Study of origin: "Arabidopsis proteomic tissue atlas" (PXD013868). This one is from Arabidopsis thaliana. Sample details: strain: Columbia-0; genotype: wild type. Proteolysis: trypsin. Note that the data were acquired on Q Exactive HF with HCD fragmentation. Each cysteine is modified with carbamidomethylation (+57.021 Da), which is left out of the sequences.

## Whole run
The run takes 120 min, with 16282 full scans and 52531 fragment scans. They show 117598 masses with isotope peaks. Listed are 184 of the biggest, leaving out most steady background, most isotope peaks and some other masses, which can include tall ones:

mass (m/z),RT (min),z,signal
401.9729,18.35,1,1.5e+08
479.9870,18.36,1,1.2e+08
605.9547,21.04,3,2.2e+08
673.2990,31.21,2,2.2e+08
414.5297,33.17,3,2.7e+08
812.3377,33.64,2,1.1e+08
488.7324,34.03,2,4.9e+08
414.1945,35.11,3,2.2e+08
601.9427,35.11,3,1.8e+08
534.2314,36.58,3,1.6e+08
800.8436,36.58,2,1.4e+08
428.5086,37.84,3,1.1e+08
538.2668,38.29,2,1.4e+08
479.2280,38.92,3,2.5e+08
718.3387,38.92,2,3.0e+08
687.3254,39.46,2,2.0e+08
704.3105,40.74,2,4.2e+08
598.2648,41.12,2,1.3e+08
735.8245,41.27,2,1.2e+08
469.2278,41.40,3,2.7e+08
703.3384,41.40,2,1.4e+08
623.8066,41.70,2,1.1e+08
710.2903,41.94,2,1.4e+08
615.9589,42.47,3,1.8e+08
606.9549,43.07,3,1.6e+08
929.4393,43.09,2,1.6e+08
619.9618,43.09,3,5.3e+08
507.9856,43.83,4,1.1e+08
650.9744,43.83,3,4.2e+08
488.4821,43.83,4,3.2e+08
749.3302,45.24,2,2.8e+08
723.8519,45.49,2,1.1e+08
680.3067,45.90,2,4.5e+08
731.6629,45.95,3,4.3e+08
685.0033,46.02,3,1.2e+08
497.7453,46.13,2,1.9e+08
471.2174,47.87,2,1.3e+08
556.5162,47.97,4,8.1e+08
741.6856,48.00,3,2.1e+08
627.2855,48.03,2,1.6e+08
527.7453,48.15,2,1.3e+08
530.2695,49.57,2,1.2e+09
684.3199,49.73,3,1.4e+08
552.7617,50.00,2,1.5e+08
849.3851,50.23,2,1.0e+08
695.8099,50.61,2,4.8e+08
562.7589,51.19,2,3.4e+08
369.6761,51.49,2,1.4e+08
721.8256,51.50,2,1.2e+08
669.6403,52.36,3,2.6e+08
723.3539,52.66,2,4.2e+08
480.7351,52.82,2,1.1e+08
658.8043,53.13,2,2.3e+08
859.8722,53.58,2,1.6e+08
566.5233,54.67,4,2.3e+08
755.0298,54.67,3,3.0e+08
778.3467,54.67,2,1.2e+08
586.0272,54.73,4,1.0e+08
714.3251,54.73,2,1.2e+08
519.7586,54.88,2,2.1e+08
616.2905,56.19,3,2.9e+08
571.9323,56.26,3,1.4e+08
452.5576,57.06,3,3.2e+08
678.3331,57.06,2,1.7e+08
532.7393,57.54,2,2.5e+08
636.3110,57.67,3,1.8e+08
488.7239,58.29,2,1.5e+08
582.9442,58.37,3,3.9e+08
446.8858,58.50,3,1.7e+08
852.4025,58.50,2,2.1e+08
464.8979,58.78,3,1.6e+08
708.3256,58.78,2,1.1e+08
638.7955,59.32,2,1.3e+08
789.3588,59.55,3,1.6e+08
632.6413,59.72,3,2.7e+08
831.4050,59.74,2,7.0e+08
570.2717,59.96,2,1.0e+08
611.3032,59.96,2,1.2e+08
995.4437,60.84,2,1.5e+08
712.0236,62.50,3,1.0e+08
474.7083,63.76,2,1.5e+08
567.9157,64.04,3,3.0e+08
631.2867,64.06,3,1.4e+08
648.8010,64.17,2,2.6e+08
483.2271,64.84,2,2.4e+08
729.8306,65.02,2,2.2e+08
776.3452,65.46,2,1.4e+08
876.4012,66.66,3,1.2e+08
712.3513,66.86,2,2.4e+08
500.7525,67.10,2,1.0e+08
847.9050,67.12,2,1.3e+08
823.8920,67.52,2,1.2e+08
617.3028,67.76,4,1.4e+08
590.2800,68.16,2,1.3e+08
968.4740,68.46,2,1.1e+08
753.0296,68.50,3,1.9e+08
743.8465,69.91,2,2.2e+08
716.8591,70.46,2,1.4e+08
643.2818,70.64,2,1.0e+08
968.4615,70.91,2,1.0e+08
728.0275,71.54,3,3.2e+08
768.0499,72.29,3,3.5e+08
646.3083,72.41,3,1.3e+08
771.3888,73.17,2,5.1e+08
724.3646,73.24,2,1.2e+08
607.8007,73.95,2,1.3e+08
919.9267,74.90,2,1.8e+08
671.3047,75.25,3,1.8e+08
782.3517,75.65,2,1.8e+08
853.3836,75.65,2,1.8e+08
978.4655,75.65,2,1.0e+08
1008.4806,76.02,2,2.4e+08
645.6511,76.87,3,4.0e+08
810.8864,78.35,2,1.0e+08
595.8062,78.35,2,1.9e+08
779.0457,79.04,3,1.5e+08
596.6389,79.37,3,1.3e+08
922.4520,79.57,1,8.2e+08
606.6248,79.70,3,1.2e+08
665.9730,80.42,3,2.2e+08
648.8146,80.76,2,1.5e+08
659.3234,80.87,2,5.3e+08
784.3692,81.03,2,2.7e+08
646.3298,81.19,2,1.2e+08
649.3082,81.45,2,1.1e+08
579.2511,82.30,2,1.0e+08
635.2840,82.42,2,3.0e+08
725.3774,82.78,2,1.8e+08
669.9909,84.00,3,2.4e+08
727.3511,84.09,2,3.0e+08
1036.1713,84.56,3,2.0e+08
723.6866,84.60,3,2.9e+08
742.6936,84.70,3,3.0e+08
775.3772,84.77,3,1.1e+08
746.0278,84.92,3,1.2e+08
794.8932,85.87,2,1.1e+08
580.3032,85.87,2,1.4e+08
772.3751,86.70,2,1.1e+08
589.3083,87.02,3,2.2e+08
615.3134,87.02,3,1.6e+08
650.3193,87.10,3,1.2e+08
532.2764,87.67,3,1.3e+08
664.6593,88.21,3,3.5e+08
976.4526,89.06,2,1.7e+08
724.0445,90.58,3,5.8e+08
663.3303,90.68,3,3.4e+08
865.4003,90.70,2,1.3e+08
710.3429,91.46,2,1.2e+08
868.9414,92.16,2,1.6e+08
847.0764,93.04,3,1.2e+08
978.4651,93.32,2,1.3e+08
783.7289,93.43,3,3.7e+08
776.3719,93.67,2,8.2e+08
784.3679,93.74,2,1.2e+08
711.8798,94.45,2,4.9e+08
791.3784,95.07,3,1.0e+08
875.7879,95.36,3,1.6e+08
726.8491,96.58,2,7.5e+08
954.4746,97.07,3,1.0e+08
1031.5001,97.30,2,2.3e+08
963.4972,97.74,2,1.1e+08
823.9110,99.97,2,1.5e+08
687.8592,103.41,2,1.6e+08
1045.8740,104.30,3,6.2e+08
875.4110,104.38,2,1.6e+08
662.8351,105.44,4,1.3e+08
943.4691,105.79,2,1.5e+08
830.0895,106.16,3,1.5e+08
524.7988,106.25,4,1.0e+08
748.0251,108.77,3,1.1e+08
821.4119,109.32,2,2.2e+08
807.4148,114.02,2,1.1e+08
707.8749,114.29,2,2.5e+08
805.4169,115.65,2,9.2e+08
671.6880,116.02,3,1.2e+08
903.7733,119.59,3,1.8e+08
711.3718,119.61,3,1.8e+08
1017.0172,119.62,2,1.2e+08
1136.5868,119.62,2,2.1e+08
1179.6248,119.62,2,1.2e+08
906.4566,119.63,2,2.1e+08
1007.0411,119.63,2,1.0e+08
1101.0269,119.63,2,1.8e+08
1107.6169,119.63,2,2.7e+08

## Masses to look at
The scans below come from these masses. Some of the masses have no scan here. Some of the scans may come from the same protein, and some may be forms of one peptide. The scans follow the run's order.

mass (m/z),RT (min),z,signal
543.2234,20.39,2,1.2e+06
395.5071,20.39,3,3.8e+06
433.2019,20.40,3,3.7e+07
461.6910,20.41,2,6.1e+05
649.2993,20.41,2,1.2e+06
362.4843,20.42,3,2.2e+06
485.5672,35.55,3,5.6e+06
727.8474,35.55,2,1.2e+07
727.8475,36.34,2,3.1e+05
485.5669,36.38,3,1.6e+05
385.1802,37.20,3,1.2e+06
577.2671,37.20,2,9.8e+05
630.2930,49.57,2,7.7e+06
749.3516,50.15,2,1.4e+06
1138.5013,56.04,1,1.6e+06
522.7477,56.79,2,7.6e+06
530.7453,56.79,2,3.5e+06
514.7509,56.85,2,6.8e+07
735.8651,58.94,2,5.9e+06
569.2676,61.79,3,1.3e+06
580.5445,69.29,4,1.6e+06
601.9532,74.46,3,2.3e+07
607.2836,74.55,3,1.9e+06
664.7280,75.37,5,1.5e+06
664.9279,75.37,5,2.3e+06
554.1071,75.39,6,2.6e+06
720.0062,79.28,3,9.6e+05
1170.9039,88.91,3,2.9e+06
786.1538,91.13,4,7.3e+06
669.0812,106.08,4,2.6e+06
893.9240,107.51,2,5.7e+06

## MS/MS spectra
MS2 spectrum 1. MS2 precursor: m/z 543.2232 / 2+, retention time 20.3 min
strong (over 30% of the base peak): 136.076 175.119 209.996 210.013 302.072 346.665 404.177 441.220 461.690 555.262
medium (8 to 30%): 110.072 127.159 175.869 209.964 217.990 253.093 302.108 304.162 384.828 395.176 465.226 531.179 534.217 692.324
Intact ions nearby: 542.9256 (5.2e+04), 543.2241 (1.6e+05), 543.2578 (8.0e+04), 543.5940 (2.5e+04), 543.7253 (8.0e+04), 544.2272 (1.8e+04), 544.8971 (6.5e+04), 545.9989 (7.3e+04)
Assigned peaks: y1 +R 175.119 | y2 +E 304.162 | y3 +H 441.220 | y4 +N 555.262 | y5 +H 692.324 | y5²⁺ 346.665 | y6²⁺ +D 404.177 | y7²⁺ +D 461.690 | b4 531.179 | y6-H2O²⁺ 395.176 | parent-H2O²⁺ 534.217 | DH internal 253.093 | Imm-H 110.072 | Imm-Y 136.076
Top candidate: YDDHNHER
Probability: 0.99
Also possible: nothing close
Protein: Cytochrome b-c1 complex subunit Rieske-1, mitochondrial (UCR1-1, Q94JS0) (or a close relative)

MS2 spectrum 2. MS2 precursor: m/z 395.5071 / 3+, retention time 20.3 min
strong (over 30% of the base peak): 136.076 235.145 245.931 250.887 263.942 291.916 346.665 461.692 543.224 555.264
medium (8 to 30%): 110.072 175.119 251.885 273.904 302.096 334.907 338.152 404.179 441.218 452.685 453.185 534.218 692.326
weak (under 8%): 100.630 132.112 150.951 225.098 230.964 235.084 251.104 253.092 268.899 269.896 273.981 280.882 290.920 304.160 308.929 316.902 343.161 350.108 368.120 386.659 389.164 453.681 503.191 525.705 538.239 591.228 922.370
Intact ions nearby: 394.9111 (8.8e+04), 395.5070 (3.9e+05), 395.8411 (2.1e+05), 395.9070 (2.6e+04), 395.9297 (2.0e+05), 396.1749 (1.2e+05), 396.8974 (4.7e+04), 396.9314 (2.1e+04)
Against scan 1, the neutral mass is about 99.07 Da heavier. The two peak together, so the shorter may have broken off the longer in the ion source. The peaks in common include that scan's y1, y2, y3, y4, y5, y5²⁺, y6²⁺ and y7²⁺.
Assigned peaks: y1 +R 175.119 | y2 +E 304.160 | y3 +H 441.218 | y4 +N 555.264 | y5 +H 692.326 | y5²⁺ 346.665 | y6²⁺ +D 404.179 | y7 +D 922.370 | y7²⁺ 461.692 | y8²⁺ +Y 543.224 | y4-NH3 538.239 | y5-NH3²⁺ 338.152 | y7-H2O²⁺ 452.685 | y7-NH3²⁺ 453.185 | y8-H2O²⁺ 534.218 | a2 235.145 | DH-CO internal 225.098 | DH internal 253.092 | DDH internal 368.120 | Imm-H 110.072 | Imm-Y 136.076
Top candidate: VYDDHNHER
Probability: 0.99
Also possible: nothing close
Protein: Cytochrome b-c1 complex subunit Rieske-1, mitochondrial (UCR1-1, Q94JS0) (or a close relative)

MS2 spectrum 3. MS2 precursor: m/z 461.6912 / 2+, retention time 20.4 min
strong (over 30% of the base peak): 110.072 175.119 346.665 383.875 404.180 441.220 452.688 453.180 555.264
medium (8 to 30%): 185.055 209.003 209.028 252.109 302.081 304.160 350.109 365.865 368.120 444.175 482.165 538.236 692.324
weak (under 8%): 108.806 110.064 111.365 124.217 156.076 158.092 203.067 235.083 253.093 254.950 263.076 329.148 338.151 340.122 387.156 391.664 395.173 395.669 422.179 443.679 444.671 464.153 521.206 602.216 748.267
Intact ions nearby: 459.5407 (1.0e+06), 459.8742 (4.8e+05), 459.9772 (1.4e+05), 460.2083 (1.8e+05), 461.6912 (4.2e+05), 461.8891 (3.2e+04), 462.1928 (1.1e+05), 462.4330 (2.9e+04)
Compared with scan 1, the neutral mass is about 163.06 Da lighter. The two peak together, so the shorter may have broken off the longer in the ion source. The peaks in common include that scan's y1, y2, y3, y4, y5, y5²⁺ and y6²⁺. Shifted by that mass: scan 1's b4 to 368.120 (b3 here).
Assigned peaks: y1 +R 175.119 | y2 +E 304.160 | y3 +H 441.220 | y4 +N 555.264 | y5 +H 692.324 | y5²⁺ 346.665 | y6²⁺ +D 404.180 | b3 +DDH 368.120 | b4 +N 482.165 | b6 +HE 748.267 | y1-NH3 158.092 | y4-NH3 538.236 | y5-NH3²⁺ 338.151 | y6-H2O²⁺ 395.173 | y6-NH3²⁺ 395.669 | b3-H2O 350.109 | b4-H2O 464.153 | a2 203.067 | a3 340.122 | parent-H2O²⁺ 452.688 | parent-NH3²⁺ 453.180 | HN internal 252.109 | DH internal 253.093 | Imm-H 110.072
Top candidate: DDHNHER
Probability: 0.99
Also possible: nothing close
Protein: Cytochrome b-c1 complex subunit Rieske-1, mitochondrial (UCR1-1, Q94JS0) (or a close relative)

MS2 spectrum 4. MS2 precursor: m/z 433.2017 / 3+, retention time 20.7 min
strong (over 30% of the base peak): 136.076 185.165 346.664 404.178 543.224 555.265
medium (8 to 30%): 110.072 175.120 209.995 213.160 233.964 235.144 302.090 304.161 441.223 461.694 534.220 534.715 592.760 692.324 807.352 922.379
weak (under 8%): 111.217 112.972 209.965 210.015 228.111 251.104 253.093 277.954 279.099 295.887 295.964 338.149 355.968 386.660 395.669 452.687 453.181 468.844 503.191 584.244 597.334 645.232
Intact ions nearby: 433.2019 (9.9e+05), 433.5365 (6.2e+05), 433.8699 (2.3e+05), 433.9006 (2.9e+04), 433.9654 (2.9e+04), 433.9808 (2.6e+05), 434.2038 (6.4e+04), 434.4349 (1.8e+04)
Against scan 2, this peptide measures about 113.08 Da heavier. The two peak together, so the shorter may have broken off the longer in the ion source. Shared peaks include that scan's y3, y4, y5, y5²⁺, y6²⁺, y7, y7²⁺ and y8²⁺.
Assigned peaks: y1 +R 175.120 | y2 +E 304.161 | y3 +H 441.223 | y4 +N 555.265 | y5 +H 692.324 | y5²⁺ 346.664 | y6 +D 807.352 | y6²⁺ 404.178 | y7 +D 922.379 | y7²⁺ 461.694 | y8²⁺ +Y 543.224 | y9²⁺ +V 592.760 | b2 +IV 213.160 | y5-NH3²⁺ 338.149 | y6-NH3²⁺ 395.669 | y7-H2O²⁺ 452.687 | y7-NH3²⁺ 453.181 | y8-H2O²⁺ 534.220 | y8-NH3²⁺ 534.715 | y9-NH3²⁺ 584.244 | a2 185.165 | YD-CO internal 251.104 | DH internal 253.093 | YD internal 279.099 | Imm-H 110.072 | Imm-Y 136.076
Top candidate: IVYDDHNHER
Probability: 0.99
Also possible: nothing close
Protein: Cytochrome b-c1 complex subunit Rieske-1, mitochondrial (UCR1-1, Q94JS0) (or a close relative)

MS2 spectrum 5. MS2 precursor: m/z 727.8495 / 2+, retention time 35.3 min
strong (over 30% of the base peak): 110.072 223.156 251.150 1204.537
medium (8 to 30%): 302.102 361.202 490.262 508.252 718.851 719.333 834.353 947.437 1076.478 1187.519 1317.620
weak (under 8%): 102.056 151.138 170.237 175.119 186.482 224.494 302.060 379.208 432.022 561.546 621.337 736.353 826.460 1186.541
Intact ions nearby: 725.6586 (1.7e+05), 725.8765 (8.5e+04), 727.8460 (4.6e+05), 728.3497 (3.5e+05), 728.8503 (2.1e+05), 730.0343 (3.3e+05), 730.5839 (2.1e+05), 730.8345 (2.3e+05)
Assigned peaks: y1 +R 175.119 | y4 +ESV 490.262 | y6 +ND 719.333 | y7 +D 834.353 | y8 +I 947.437 | y9 +E 1076.478 | y10 +Q 1204.537 | y11 +L 1317.620 | b2 +HL 251.150 | b3 +Q 379.208 | b4 +E 508.252 | b5 +I 621.337 | b6 +D 736.353 | y10-H2O 1186.541 | y10-NH3 1187.519 | b3-H2O 361.202 | a2 223.156 | parent-H2O²⁺ 718.851 | Imm-E 102.056 | Imm-H 110.072
Top candidate: HLQEIDNDESVR
Probability: 0.99
Also possible: nothing close
Protein: Patatin-like protein 4 (PLP4, Q9FIY1)

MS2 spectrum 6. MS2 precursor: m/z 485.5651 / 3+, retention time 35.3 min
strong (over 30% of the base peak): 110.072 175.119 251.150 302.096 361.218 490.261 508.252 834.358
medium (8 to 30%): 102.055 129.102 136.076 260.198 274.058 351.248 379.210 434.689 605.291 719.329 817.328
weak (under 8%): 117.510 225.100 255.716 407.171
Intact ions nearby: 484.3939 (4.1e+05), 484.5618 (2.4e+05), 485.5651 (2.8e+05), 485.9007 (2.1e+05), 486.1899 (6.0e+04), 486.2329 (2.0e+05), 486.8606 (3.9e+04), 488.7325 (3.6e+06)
Same neutral mass as scan 5, in a different charge state and at about the same time. Shared peaks include scan 5's b2, b3, b4, y1, y4, y6 and y7.
Assigned peaks: y1 +R 175.119 | y3 +SV 361.218 | y4 +E 490.261 | y5 +D 605.291 | y6 +N 719.329 | y7 +D 834.358 | b2 +HL 251.150 | b3 +Q 379.210 | b4 +E 508.252 | y7-NH3 817.328 | Imm-E 102.055 | Imm-H 110.072
Top candidate: HLQEIDNDESVR
Probability: 0.99
Also possible: nothing close
Protein: Patatin-like protein 4 (PLP4, Q9FIY1)

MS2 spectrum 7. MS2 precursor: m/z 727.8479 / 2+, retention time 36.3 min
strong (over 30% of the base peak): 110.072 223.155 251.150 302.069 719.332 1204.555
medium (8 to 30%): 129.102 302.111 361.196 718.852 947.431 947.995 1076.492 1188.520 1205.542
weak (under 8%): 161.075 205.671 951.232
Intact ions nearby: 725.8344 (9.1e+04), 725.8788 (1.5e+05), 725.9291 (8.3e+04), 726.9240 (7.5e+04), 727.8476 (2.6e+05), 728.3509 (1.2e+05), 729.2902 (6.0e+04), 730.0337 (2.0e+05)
The same precursor as scan 5. Shared peaks include that scan's b2, y6, y8, y9 and y10.
Assigned peaks: y6 719.332 | y8 +ID 947.431 | y9 +E 1076.492 | y10 +Q 1204.555 | b2 +HL 251.150 | b3-H2O 361.196 | a2 223.155 | parent-H2O²⁺ 718.852 | Imm-H 110.072
Top candidate: HLQEIDNDESVR
Probability: 0.90
Also possible: nothing close
Protein: Patatin-like protein 4 (PLP4, Q9FIY1)

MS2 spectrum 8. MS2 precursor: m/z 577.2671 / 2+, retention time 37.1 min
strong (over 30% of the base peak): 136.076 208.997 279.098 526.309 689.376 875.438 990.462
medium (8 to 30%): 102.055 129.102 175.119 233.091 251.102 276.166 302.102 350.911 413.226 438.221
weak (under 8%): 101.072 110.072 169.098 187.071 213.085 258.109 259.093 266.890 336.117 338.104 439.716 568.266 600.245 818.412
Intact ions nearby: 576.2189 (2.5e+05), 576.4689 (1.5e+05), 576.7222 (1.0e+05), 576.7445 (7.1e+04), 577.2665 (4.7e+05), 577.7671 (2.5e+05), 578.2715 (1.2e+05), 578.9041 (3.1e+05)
Assigned peaks: y1 +R 175.119 | y2 +T 276.166 | y3 +H 413.226 | y4 +L 526.309 | y5 +Y 689.376 | y6 +E 818.412 | y7 +G 875.438 | y7²⁺ 438.221 | y8 +N(+0.98) 990.462 | b2 +YN(+0.98) 279.098 | b3 +G 336.117 | a2 251.102 | parent-H2O²⁺ 568.266 | GE internal 187.071 | Imm-E 102.055 | Imm-H 110.072 | Imm-Y 136.076
Top candidate: YN(+0.98)GEYLHTR
Probability: 0.99
Also possible: nothing close
Protein: Patatin-like protein 4 (PLP4, Q9FIY1)

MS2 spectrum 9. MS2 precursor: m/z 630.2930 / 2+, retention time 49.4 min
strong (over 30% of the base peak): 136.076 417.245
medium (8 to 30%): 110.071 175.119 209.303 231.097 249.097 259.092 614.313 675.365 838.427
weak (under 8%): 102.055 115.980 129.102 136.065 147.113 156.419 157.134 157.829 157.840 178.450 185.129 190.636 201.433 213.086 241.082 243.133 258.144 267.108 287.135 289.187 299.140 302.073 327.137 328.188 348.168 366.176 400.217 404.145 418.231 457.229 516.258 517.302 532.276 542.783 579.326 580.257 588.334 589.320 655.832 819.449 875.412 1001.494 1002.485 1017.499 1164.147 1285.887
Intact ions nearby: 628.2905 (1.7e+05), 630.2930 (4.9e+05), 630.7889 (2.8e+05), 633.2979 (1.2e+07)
Assigned peaks: y1 +K 147.113 | y3 +AA 289.187 | y4 +E 418.231 | y5 +V 517.302 | y6 +A 588.334 | y7 +S 675.365 | y8 +Y 838.427 | y9 +Y 1001.494 | b2 +EE 259.092 | y1-H2O 129.102 | y4-H2O 400.217 | b2-H2O 241.082 | b3-H2O 404.145 | a1 102.055 | a2 231.097 | SAV internal 258.144 | Imm-Y 136.076
Top candidate: EEYYSAVEAAK
Probability: 0.99
Also possible: nothing close
Protein: Patatin-like protein 4 (PLP4, Q9FIY1)

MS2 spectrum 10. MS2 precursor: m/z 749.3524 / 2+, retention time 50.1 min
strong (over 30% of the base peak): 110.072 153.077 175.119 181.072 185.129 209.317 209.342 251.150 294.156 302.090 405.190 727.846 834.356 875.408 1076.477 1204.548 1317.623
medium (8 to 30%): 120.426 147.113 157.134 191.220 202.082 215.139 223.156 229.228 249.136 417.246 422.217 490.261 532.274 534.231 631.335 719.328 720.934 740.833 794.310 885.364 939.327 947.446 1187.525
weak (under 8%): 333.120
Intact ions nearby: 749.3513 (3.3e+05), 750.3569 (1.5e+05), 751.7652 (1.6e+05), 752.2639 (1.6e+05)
Relative to scan 5, the neutral mass is about 43.01 Da heavier. The peaks in common include scan 5's y1, y4, y6, y7, y8, y9, y10 and y11. Moved by the same mass: scan 5's b2 to 294.156, b3 to 422.217.
Assigned peaks: y1 +R 175.119 | y4 +ESV 490.261 | y6 +ND 719.328 | y7 +D 834.356 | y8 +I 947.446 | y9 +E 1076.477 | y10 +Q 1204.548 | y11 +L 1317.623 | b1 +(+43.01)-H 181.072 | b2 +L 294.156 | b3 +Q 422.217 | y10-NH3 1187.525 | b3-NH3 405.190 | b4-NH3 534.231 | b7-H2O 875.408 | a1 153.077 | parent-NH3²⁺ 740.833 | Imm-H 110.072
Top candidate: (+43.01)-HLQEIDNDESVR
Probability: 0.85
Also possible: nothing close
Protein: Patatin-like protein 4 (PLP4, Q9FIY1)

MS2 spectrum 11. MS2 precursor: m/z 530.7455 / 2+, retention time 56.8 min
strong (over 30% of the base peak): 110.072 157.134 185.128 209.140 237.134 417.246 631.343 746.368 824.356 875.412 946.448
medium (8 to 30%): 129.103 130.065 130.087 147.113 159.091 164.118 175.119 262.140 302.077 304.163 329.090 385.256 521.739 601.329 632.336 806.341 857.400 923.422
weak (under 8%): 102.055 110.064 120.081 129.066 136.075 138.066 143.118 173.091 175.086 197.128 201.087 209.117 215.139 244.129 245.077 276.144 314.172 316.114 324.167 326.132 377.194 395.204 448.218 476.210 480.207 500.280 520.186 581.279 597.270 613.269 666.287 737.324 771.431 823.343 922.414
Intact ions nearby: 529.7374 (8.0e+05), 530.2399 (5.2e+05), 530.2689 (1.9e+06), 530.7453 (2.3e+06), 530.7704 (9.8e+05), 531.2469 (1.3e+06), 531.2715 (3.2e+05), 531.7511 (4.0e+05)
Assigned peaks: y1 +K 147.113 | y2 +D 262.140 | y3 +W 448.218 | y4 +W(+31.99) 666.287 | y5 +A 737.324 | y6 +S 824.356 | y7 +V 923.422 | b2 +HV 237.134 | b3 +S 324.167 | b4 +A 395.204 | b5 +W(+31.99) 613.269 | y1-H2O 129.103 | y1-NH3 130.087 | y2-H2O 244.129 | y6-H2O 806.341 | b4-H2O 377.194 | a2 209.140 | parent-H2O²⁺ 521.739 | VSAW(+31.99) internal 476.210 | Imm-H 110.072 | Imm-W 159.091
Top candidate: HVSAW(+31.99)WDK
Probability: 0.70
Also possible: HVSAWW(+31.99)DK 0.20
The fragments leave the site open.
Protein: Glutathione S-transferase F10 (GSTF10, P42761)

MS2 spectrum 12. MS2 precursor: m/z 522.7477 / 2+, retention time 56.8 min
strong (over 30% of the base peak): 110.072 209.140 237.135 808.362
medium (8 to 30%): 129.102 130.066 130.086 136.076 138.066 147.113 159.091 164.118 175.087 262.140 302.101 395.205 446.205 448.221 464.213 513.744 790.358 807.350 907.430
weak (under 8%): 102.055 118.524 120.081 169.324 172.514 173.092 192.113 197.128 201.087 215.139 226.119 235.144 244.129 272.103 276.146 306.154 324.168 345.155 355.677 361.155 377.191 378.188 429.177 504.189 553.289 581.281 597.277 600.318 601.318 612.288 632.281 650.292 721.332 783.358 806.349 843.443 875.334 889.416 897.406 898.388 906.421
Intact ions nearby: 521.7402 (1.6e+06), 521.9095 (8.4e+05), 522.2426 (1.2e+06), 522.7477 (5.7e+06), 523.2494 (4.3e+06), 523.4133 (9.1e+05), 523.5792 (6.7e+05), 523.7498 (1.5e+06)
Assigned peaks: y1 +K 147.113 | y2 +D 262.140 | y3 +W(+15.99) 464.213 | y4 +W 650.292 | y5 +A 721.332 | y6 +S 808.362 | y7 +V 907.430 | b2 +HV 237.135 | b3 +S 324.168 | b4 +A 395.205 | b5 +W 581.281 | b6 +W(+15.99) 783.358 | b7 +D 898.388 | y1-H2O 129.102 | y1-NH3 130.086 | y2-H2O 244.129 | y3-H2O 446.205 | y4-H2O 632.281 | y6-H2O 790.358 | y7-H2O 889.416 | b3-H2O 306.154 | b4-H2O 377.191 | a2 209.140 | a5 553.289 | parent-H2O²⁺ 513.744 | SAW internal 345.155 | WW(+15.99)D internal 504.189 | Imm-H 110.072 | Imm-W 159.091
Top candidate: HVSAWW(+15.99)DK
Probability: 0.50
Also possible: HVSAW(+15.99)WDK 0.25
The fragments leave the site open.
Protein: Glutathione S-transferase F10 (GSTF10, P42761), if the peptide is right

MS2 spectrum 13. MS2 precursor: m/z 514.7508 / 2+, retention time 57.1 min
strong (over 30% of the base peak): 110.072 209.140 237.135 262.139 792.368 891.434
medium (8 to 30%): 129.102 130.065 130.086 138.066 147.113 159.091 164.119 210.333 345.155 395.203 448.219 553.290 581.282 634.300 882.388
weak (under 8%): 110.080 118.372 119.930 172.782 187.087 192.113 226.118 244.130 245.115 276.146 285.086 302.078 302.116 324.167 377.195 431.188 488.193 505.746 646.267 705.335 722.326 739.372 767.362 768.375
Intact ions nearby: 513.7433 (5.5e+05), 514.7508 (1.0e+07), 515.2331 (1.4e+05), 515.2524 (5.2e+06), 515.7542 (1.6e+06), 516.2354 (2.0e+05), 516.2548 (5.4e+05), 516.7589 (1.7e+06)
Assigned peaks: y1 +K 147.113 | y2 +D 262.139 | y3 +W 448.219 | y4 +W 634.300 | y5 +A 705.335 | y6 +S 792.368 | y7 +V 891.434 | b2 +HV 237.135 | b3 +S 324.167 | b4 +A 395.203 | b5 +W 581.282 | b6 +W 767.362 | b7 +D 882.388 | y1-H2O 129.102 | y1-NH3 130.086 | y2-H2O 244.130 | y2-NH3 245.115 | y3-NH3 431.188 | b4-H2O 377.195 | a2 209.140 | a5 553.290 | a6 739.372 | parent-H2O²⁺ 505.746 | SAW internal 345.155 | WWD internal 488.193 | Imm-H 110.072 | Imm-W 159.091
Top candidate: HVSAWWDK
Probability: 0.99
Also possible: nothing close
Protein: Glutathione S-transferase F10 (GSTF10, P42761)

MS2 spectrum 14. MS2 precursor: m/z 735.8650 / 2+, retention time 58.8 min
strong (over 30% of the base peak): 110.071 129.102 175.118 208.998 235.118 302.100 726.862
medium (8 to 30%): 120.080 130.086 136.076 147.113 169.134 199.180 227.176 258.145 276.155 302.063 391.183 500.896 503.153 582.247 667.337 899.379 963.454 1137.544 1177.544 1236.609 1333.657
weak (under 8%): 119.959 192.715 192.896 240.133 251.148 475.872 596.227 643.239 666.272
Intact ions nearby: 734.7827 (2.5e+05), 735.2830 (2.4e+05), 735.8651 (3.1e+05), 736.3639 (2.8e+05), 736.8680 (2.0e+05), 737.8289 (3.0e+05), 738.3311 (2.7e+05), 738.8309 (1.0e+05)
Assigned peaks: y1 +K 147.113 | y2 +E 276.155 | y3 +D 391.183 | y11 1137.544 | y12 +V 1236.609 | y13 +P 1333.657 | y13²⁺ 667.337 | b2 +HP 235.118 | y1-H2O 129.102 | y1-NH3 130.086 | y2-H2O 258.145 | parent-H2O²⁺ 726.862 | Imm-H 110.071 | Imm-F 120.080
Top candidate: HPVDGFSAGLVDEK
Probability: 0.90
Also possible: nothing close
Protein: E2 ubiquitin-conjugating enzyme (AT9943_LOCUS12879, A0A7G2EVM4) (or a close relative)

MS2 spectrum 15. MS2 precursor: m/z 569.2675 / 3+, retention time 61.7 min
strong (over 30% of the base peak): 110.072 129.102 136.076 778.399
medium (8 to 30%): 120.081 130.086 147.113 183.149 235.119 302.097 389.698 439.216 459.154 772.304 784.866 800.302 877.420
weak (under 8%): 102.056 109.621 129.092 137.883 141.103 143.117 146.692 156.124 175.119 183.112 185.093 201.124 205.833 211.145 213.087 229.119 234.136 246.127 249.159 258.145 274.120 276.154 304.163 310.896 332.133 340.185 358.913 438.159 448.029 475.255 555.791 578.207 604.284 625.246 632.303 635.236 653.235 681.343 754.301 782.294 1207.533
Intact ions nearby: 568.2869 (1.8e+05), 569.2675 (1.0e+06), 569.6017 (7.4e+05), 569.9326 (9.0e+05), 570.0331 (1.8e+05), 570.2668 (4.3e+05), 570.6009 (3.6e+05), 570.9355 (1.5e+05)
Assigned peaks: y1 +K 147.113 | y2 +E 276.154 | y3 +Y 439.216 | y5 +LE 681.343 | y6 +P 778.399 | y6²⁺ 389.698 | y9²⁺ +GFK 555.791 | y13²⁺ 784.866 | b2 +HP 235.119 | b6 653.235 | b7 +F 800.302 | y1-H2O 129.102 | y1-NH3 130.086 | y2-H2O 258.145 | b3-H2O 332.133 | b5-H2O 578.207 | b7-H2O 782.294 | a7 772.304 | PL-CO internal 183.149 | PD-CO internal 185.093 | PL internal 211.145 | PD internal 213.087 | PLE internal 340.185 | PDMD internal 459.154 | Imm-E 102.056 | Imm-H 110.072 | Imm-F 120.081 | Imm-Y 136.076
Top candidate: HPDMDGFKPLEYEK
Probability: 0.99
Also possible: nothing close
Protein: Patatin-like protein 4 (PLP4, Q9FIY1)

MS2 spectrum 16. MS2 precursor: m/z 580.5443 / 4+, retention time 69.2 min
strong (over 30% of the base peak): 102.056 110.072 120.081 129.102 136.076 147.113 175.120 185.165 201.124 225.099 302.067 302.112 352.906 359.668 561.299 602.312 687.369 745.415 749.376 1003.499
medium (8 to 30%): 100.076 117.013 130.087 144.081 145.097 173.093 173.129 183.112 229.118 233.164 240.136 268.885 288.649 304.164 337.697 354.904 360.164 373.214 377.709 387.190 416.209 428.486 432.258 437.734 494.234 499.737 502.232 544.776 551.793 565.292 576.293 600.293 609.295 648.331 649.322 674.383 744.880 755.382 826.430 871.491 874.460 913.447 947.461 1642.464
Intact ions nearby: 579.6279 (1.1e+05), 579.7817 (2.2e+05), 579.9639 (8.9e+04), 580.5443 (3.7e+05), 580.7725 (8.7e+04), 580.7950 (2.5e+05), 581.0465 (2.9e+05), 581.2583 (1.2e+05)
Assigned peaks: y1 +R 175.120 | y2 +E 304.164 | y3 +K 432.258 | y4 +E 561.299 | y5 +L 674.383 | y5²⁺ 337.697 | y6 +A 745.415 | y6²⁺ 373.214 | y7 +E 874.460 | y7²⁺ 437.734 | y8 +E 1003.499 | y9²⁺ +V 551.793 | y10²⁺ +T 602.312 | y12²⁺ +GL 687.369 | y13²⁺ +D 744.880 | b2 +SH 225.099 | b6²⁺ 359.668 | b7²⁺ +L 416.209 | b9²⁺ +DG 502.232 | b11²⁺ +LT 609.295 | b11-H2O²⁺ 600.293 | parent-NH3⁴⁺ 576.293 | EKE internal 387.190 | IEHN internal 494.234 | Imm-E 102.056 | Imm-H 110.072
Top candidate: SHIEHNLDGLTVEEALEKER
Probability: 0.99
Also possible: nothing close
Protein: Linoleate 9S-lipoxygenase 1 (LOX1, Q06327)

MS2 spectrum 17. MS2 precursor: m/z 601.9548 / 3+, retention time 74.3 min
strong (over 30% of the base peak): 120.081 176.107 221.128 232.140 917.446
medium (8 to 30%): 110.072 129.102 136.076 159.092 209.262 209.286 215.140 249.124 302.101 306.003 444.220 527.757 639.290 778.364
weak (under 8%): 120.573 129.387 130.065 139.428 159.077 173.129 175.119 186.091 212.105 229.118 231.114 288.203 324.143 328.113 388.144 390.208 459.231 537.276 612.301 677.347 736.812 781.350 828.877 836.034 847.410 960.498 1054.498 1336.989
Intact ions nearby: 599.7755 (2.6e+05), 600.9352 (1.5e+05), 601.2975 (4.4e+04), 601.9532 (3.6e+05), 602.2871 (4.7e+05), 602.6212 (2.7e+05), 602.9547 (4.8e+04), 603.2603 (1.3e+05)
Assigned peaks: y1 +R 175.119 | y2 +G 232.140 | y4 +PD 444.220 | y8 917.446 | y8²⁺ 459.231 | y9 +H 1054.498 | y9²⁺ 527.757 | y11²⁺ +IW 677.347 | y13²⁺ +SD 778.364 | b2 +FT 249.124 | b2-H2O 231.114 | a2 221.128 | PN internal 212.105 | DI internal 229.118 | WH internal 324.143 | Imm-H 110.072 | Imm-F 120.081 | Imm-Y 136.076 | Imm-W 159.092
Top candidate: FTSDIWHPNVYPDGR
Probability: 0.99
Also possible: nothing close
Protein: E2 ubiquitin-conjugating enzyme (AT9943_LOCUS12879, A0A7G2EVM4)

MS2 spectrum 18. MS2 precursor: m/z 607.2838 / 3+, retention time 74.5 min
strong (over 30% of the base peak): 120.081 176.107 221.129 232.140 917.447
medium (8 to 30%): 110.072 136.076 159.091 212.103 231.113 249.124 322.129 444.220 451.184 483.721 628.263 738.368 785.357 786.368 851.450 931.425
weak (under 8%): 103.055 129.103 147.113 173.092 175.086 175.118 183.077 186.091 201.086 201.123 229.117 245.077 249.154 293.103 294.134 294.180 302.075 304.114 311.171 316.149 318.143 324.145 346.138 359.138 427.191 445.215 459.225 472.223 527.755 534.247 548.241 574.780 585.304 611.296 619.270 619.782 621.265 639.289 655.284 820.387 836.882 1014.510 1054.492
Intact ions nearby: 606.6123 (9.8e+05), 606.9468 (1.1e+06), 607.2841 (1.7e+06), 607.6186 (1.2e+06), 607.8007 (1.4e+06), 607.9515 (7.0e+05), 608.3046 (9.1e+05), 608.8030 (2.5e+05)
Relative to scan 17, the neutral mass is about 15.99 Da heavier. The peaks in common include scan 17's b2, y1, y2, y4, y8, y8²⁺, y9 and y9²⁺. Moved by the same mass, divided by the ion's charge: that scan's y13²⁺ to 786.368.
Assigned peaks: y1 +R 175.118 | y2 +G 232.140 | y4 +PD 444.220 | y7 +NVY 820.387 | y8 +P 917.447 | y8²⁺ 459.225 | y9 +H 1054.492 | y9²⁺ 527.755 | y13²⁺ 786.368 | y14²⁺ +T 836.882 | b2 +FT 249.124 | b4 +SD 451.184 | y4-NH3 427.191 | y10-H2O²⁺ 619.782 | b2-H2O 231.113 | b3-H2O 318.143 | a2 221.129 | DI-CO internal 201.123 | PN internal 212.103 | DI internal 229.117 | TSD internal 304.114 | PNV internal 311.171 | SDI internal 316.149 | Imm-H 110.072 | Imm-F 120.081 | Imm-Y 136.076 | Imm-W 159.091
Top candidate: FTSDIW(+15.99)HPNVYPDGR
Probability: 0.75
Also possible: nothing close
Protein: E2 ubiquitin-conjugating enzyme (AT9943_LOCUS12879, A0A7G2EVM4), if the peptide is right

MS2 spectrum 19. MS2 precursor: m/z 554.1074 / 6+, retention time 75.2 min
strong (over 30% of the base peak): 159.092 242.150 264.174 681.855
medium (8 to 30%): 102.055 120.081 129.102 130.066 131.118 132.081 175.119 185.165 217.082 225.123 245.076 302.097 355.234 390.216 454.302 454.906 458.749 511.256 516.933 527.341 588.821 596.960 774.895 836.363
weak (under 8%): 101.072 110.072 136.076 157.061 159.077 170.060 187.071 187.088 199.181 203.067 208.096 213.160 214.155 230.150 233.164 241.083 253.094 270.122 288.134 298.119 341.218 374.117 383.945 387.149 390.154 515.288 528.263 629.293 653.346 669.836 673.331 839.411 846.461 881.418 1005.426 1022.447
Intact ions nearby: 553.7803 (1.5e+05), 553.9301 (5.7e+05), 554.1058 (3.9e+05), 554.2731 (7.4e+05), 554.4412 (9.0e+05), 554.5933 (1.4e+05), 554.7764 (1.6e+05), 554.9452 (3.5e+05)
Assigned peaks: y1 +R 175.119 | y4 +PVR 527.341 | y4²⁺ 264.174 | y6²⁺ +HD 390.216 | y7²⁺ +H 458.749 | y8²⁺ +L 515.288 | y9²⁺ +F 588.821 | y10²⁺ +E 653.346 | y11²⁺ +G 681.855 | y11³⁺ 454.906 | y12²⁺ +W 774.895 | y12³⁺ 516.933 | y13²⁺ +E 839.411 | b2 +LQ 242.150 | b3 +L 355.234 | b4 +V 454.302 | b2-NH3 225.123 | a2 214.155 | GE-CO internal 159.077 | LV-CO internal 185.165 | GE internal 187.071 | SD internal 203.067 | LV internal 213.160 | DE-CO internal 217.082 | TK internal 230.150 | DE internal 245.076 | HD internal 253.094 | QLV internal 341.218 | DEE internal 374.117 | PSSD internal 387.149 | HHD internal 390.154 | Imm-Q 101.072 | Imm-E 102.055 | Imm-H 110.072 | Imm-F 120.081 | Imm-W 159.092
Top candidate: LQLVQTKPSSDGGSDEEWGEFLHHDPVRR
Probability: 0.90
Also possible: nothing close
Protein: Dynamin-related protein 3B (DRP3B, Q8LFT2)

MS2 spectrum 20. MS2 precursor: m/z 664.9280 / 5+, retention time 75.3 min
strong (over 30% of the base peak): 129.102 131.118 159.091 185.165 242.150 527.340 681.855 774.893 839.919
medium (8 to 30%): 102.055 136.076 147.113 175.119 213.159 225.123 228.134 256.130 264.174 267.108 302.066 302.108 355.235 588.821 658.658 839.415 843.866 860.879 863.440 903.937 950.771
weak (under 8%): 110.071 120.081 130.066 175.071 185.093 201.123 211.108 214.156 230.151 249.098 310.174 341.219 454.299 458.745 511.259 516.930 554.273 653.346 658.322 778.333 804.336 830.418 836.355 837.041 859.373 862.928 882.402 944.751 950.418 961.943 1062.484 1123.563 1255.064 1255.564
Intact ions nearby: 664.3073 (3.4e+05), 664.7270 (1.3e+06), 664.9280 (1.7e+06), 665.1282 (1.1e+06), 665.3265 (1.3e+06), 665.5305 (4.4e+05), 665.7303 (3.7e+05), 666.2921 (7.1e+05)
Assigned peaks: y1 +R 175.119 | y4 +PVR 527.340 | y4²⁺ 264.174 | y7²⁺ +HHD 458.745 | y9²⁺ +FL 588.821 | y10²⁺ +E 653.346 | y11²⁺ +G 681.855 | y12²⁺ +W 774.893 | y12³⁺ 516.930 | y13²⁺ +E 839.415 | y14²⁺ +E 903.937 | y22²⁺ 1255.064 | y22³⁺ 837.041 | b2 +LQ 242.150 | b3 +L 355.235 | b4 +V 454.299 | b2-NH3 225.123 | a2 214.156 | SS internal 175.071 | PS internal 185.093 | LV-CO internal 185.165 | LV internal 213.159 | VQ internal 228.134 | TK internal 230.151 | QLV internal 341.219 | Imm-E 102.055 | Imm-H 110.071 | Imm-F 120.081 | Imm-W 159.091 | y13²⁺ isotope 839.919 | y22²⁺ isotope 1255.564
Top candidate: LQLVQTKPSSDGGSDEEWGEFLHHDPVRR with an M+1 precursor
Probability: 0.90
Also possible: nothing close
Protein: Dynamin-related protein 3B (DRP3B, Q8LFT2)

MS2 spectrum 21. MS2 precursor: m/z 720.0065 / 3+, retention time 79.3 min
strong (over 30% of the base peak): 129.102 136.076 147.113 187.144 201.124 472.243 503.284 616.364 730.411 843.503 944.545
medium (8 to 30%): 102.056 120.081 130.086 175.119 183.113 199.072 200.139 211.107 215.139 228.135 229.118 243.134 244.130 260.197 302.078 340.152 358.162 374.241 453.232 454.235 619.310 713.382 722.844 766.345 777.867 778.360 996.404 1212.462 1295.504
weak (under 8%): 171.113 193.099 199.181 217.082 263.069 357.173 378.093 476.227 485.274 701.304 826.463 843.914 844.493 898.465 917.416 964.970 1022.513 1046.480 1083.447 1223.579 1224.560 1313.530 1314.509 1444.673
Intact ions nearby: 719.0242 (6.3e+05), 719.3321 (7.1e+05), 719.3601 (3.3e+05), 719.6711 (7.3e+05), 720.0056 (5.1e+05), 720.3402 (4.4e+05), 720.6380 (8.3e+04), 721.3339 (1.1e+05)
Assigned peaks: y1 +K 147.113 | y2 +L 260.197 | y3 +N 374.241 | y4 +E 503.284 | y5 +L 616.364 | y6 +N 730.411 | y7 +L 843.503 | y8 +T 944.545 | b2 +KD 244.130 | b4 +EV 472.243 | b5 +F 619.310 | b6 +M(+15.99) 766.345 | b8 +DD 996.404 | b10 +SE 1212.462 | b11 +T 1313.530 | y1-H2O 129.102 | y1-NH3 130.086 | y4-H2O 485.274 | y6-NH3 713.382 | y7-NH3 826.463 | b4-H2O 454.235 | b11-H2O 1295.504 | TL-CO internal 187.144 | SE-H2O internal 199.072 | LN-CO internal 200.139 | EV-CO internal 201.124 | EV-H2O internal 211.107 | TL internal 215.139 | SE internal 217.082 | LN internal 228.135 | EV internal 229.118 | LE internal 243.134 | M(+15.99)D internal 263.069 | Imm-E 102.056 | Imm-F 120.081
Top candidate: KDEVFM(+15.99)DDSETLNLENLK with an M+2 precursor
Probability: 0.99
Also possible: nothing close
Protein: Patatin-like protein 4 (PLP4, Q9FIY1)

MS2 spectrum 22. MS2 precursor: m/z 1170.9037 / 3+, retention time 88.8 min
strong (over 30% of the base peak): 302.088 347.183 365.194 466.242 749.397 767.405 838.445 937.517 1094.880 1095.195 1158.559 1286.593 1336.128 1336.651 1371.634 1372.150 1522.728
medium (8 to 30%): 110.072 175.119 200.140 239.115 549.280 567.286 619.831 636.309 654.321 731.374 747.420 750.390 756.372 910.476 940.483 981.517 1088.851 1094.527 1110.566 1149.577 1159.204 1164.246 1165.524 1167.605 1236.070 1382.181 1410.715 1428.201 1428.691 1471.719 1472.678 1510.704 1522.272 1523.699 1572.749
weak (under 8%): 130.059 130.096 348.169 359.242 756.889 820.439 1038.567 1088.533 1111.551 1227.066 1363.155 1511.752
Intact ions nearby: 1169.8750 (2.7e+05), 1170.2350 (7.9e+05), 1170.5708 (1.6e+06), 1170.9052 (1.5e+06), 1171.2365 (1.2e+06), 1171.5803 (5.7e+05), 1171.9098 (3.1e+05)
Assigned peaks: y1 +R 175.119 | y3 +LA 359.242 | y7 747.420 | y8 +Y 910.476 | y9 +A 981.517 | y10 +E 1110.566 | y11²⁺ +K 619.831 | y13 +GD 1410.715 | y14 +T 1511.752 | y14²⁺ 756.372 | y22²⁺ 1236.070 | y23²⁺ +T 1286.593 | y24²⁺ +V 1336.128 | y25²⁺ +A 1371.634 | y26²⁺ +L 1428.201 | y27²⁺ +S 1471.719 | y29²⁺ +TT 1572.749 | y30³⁺ +H 1094.527 | b3 +NIH 365.194 | b4 +T 466.242 | b5 +T 567.286 | b6 +S 654.321 | b7 +L 767.405 | b8 +A 838.445 | b9 +V 937.517 | b10 +T 1038.567 | b11 +E 1167.605 | y12-NH3 1336.651 | y22-H2O²⁺ 1227.066 | y25-NH3²⁺ 1363.155 | b3-H2O 347.183 | b3-NH3 348.169 | b5-H2O 549.280 | b6-H2O 636.309 | b7-H2O 749.397 | b7-NH3 750.390 | b8-H2O 820.439 | b11-H2O 1149.577 | a2 200.140 | parent-H2O³⁺ 1164.246 | HT internal 239.115 | Imm-H 110.072 | y26²⁺ isotope 1428.691
Top candidate: NIHTTSLAVTEPEVNDEFTGDKEAYMASVLAR with an M+2 precursor
Probability: 0.99
Also possible: nothing close
Protein: Serine decarboxylase (SDC, Q9MA74)

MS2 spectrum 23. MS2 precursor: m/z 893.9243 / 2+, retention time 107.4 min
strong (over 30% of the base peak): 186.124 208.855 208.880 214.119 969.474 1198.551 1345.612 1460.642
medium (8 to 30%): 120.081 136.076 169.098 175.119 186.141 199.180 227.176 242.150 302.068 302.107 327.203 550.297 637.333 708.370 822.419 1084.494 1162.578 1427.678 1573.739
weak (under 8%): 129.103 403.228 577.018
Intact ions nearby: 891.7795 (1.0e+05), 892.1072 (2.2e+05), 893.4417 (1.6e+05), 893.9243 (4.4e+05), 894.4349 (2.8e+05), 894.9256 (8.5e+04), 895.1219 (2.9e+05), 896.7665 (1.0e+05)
Assigned peaks: y1 +R 175.119 | y3 +LD 403.228 | y4 +F 550.297 | y5 +S 637.333 | y6 +A 708.370 | y7 +N 822.419 | y8 +F 969.474 | y9 +D 1084.494 | y10 +N 1198.551 | y11 +F 1345.612 | y12 +D 1460.642 | y13 +L 1573.739 | b2 +NV 214.119 | b3 +L 327.203 | a2 186.124 | Imm-F 120.081
Top candidate: NVLDFNDFNASFLDR
Probability: 0.99
Also possible: nothing close
Protein: Linoleate 9S-lipoxygenase 1 (LOX1, Q06327)

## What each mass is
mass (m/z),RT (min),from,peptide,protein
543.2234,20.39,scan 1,YDDHNHER,UCR1-1 (or a close relative)
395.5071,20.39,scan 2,VYDDHNHER,UCR1-1 (or a close relative)
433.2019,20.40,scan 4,IVYDDHNHER,UCR1-1 (or a close relative)
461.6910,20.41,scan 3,DDHNHER,UCR1-1 (or a close relative)
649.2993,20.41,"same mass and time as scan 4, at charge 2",IVYDDHNHER,UCR1-1 (or a close relative)
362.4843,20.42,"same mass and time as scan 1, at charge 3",YDDHNHER,UCR1-1 (or a close relative)
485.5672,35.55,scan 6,HLQEIDNDESVR,PLP4
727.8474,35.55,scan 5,HLQEIDNDESVR,PLP4
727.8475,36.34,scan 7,HLQEIDNDESVR,PLP4
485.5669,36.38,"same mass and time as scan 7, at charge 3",HLQEIDNDESVR,PLP4
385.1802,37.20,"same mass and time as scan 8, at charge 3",YN(+0.98)GEYLHTR,PLP4
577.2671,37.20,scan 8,YN(+0.98)GEYLHTR,PLP4
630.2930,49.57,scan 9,EEYYSAVEAAK,PLP4
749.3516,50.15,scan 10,(+43.01)-HLQEIDNDESVR,PLP4
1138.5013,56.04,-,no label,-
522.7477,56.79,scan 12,HVSAWW(+15.99)DK (uncertain),"GSTF10, if the peptide is right"
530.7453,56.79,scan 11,HVSAW(+31.99)WDK (site uncertain),GSTF10
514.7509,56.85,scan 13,HVSAWWDK,GSTF10
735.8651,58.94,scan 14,HPVDGFSAGLVDEK,E2 ubiquitin-conjugating enzyme (A0A7G2EVM4) (or a close relative)
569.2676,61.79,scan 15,HPDMDGFKPLEYEK,PLP4
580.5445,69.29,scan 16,SHIEHNLDGLTVEEALEKER,LOX1
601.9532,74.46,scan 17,FTSDIWHPNVYPDGR,E2 ubiquitin-conjugating enzyme (A0A7G2EVM4)
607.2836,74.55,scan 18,FTSDIW(+15.99)HPNVYPDGR (uncertain),"E2 ubiquitin-conjugating enzyme (A0A7G2EVM4), if the peptide is right"
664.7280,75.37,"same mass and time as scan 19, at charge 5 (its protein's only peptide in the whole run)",LQLVQTKPSSDGGSDEEWGEFLHHDPVRR,DRP3B (rests on one peptide)
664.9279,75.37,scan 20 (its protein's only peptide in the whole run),LQLVQTKPSSDGGSDEEWGEFLHHDPVRR with an M+1 precursor,DRP3B (rests on one peptide)
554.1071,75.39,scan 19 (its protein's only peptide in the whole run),LQLVQTKPSSDGGSDEEWGEFLHHDPVRR,DRP3B (rests on one peptide)
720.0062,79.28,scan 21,KDEVFM(+15.99)DDSETLNLENLK with an M+2 precursor,PLP4
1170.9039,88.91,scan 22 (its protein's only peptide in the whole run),NIHTTSLAVTEPEVNDEFTGDKEAYMASVLAR with an M+2 precursor,SDC (rests on one peptide)
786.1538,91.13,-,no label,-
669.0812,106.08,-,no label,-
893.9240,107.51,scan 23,NVLDFNDFNASFLDR,LOX1

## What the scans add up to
- Scans 1, 2, 3 and 4: 4 peptides of Cytochrome b-c1 complex subunit Rieske-1, mitochondrial (UCR1-1, Q94JS0). These scans cover residues 91-100 of its 272 residues. Each could also come from a close relative.
- Scans 5, 6, 7, 8, 9, 10, 15 and 21: 5 peptides of Patatin-like protein 4 (PLP4, Q9FIY1). These scans cover residues 39-50, 118-126, 229-242, 256-266 and 322-339 of its 401 residues.
- Scans 14 and 17: 2 peptides of E2 ubiquitin-conjugating enzyme (AT9943_LOCUS12879, A0A7G2EVM4). These scans cover residues 19-32 and 73-87 of its 689 residues. 1 of the peptides could also come from a close relative. Scan 18 may belong here too.
- Scans 16 and 23: 2 peptides of Linoleate 9S-lipoxygenase 1 (LOX1, Q06327). These scans cover residues 31-45 and 406-425 of its 859 residues.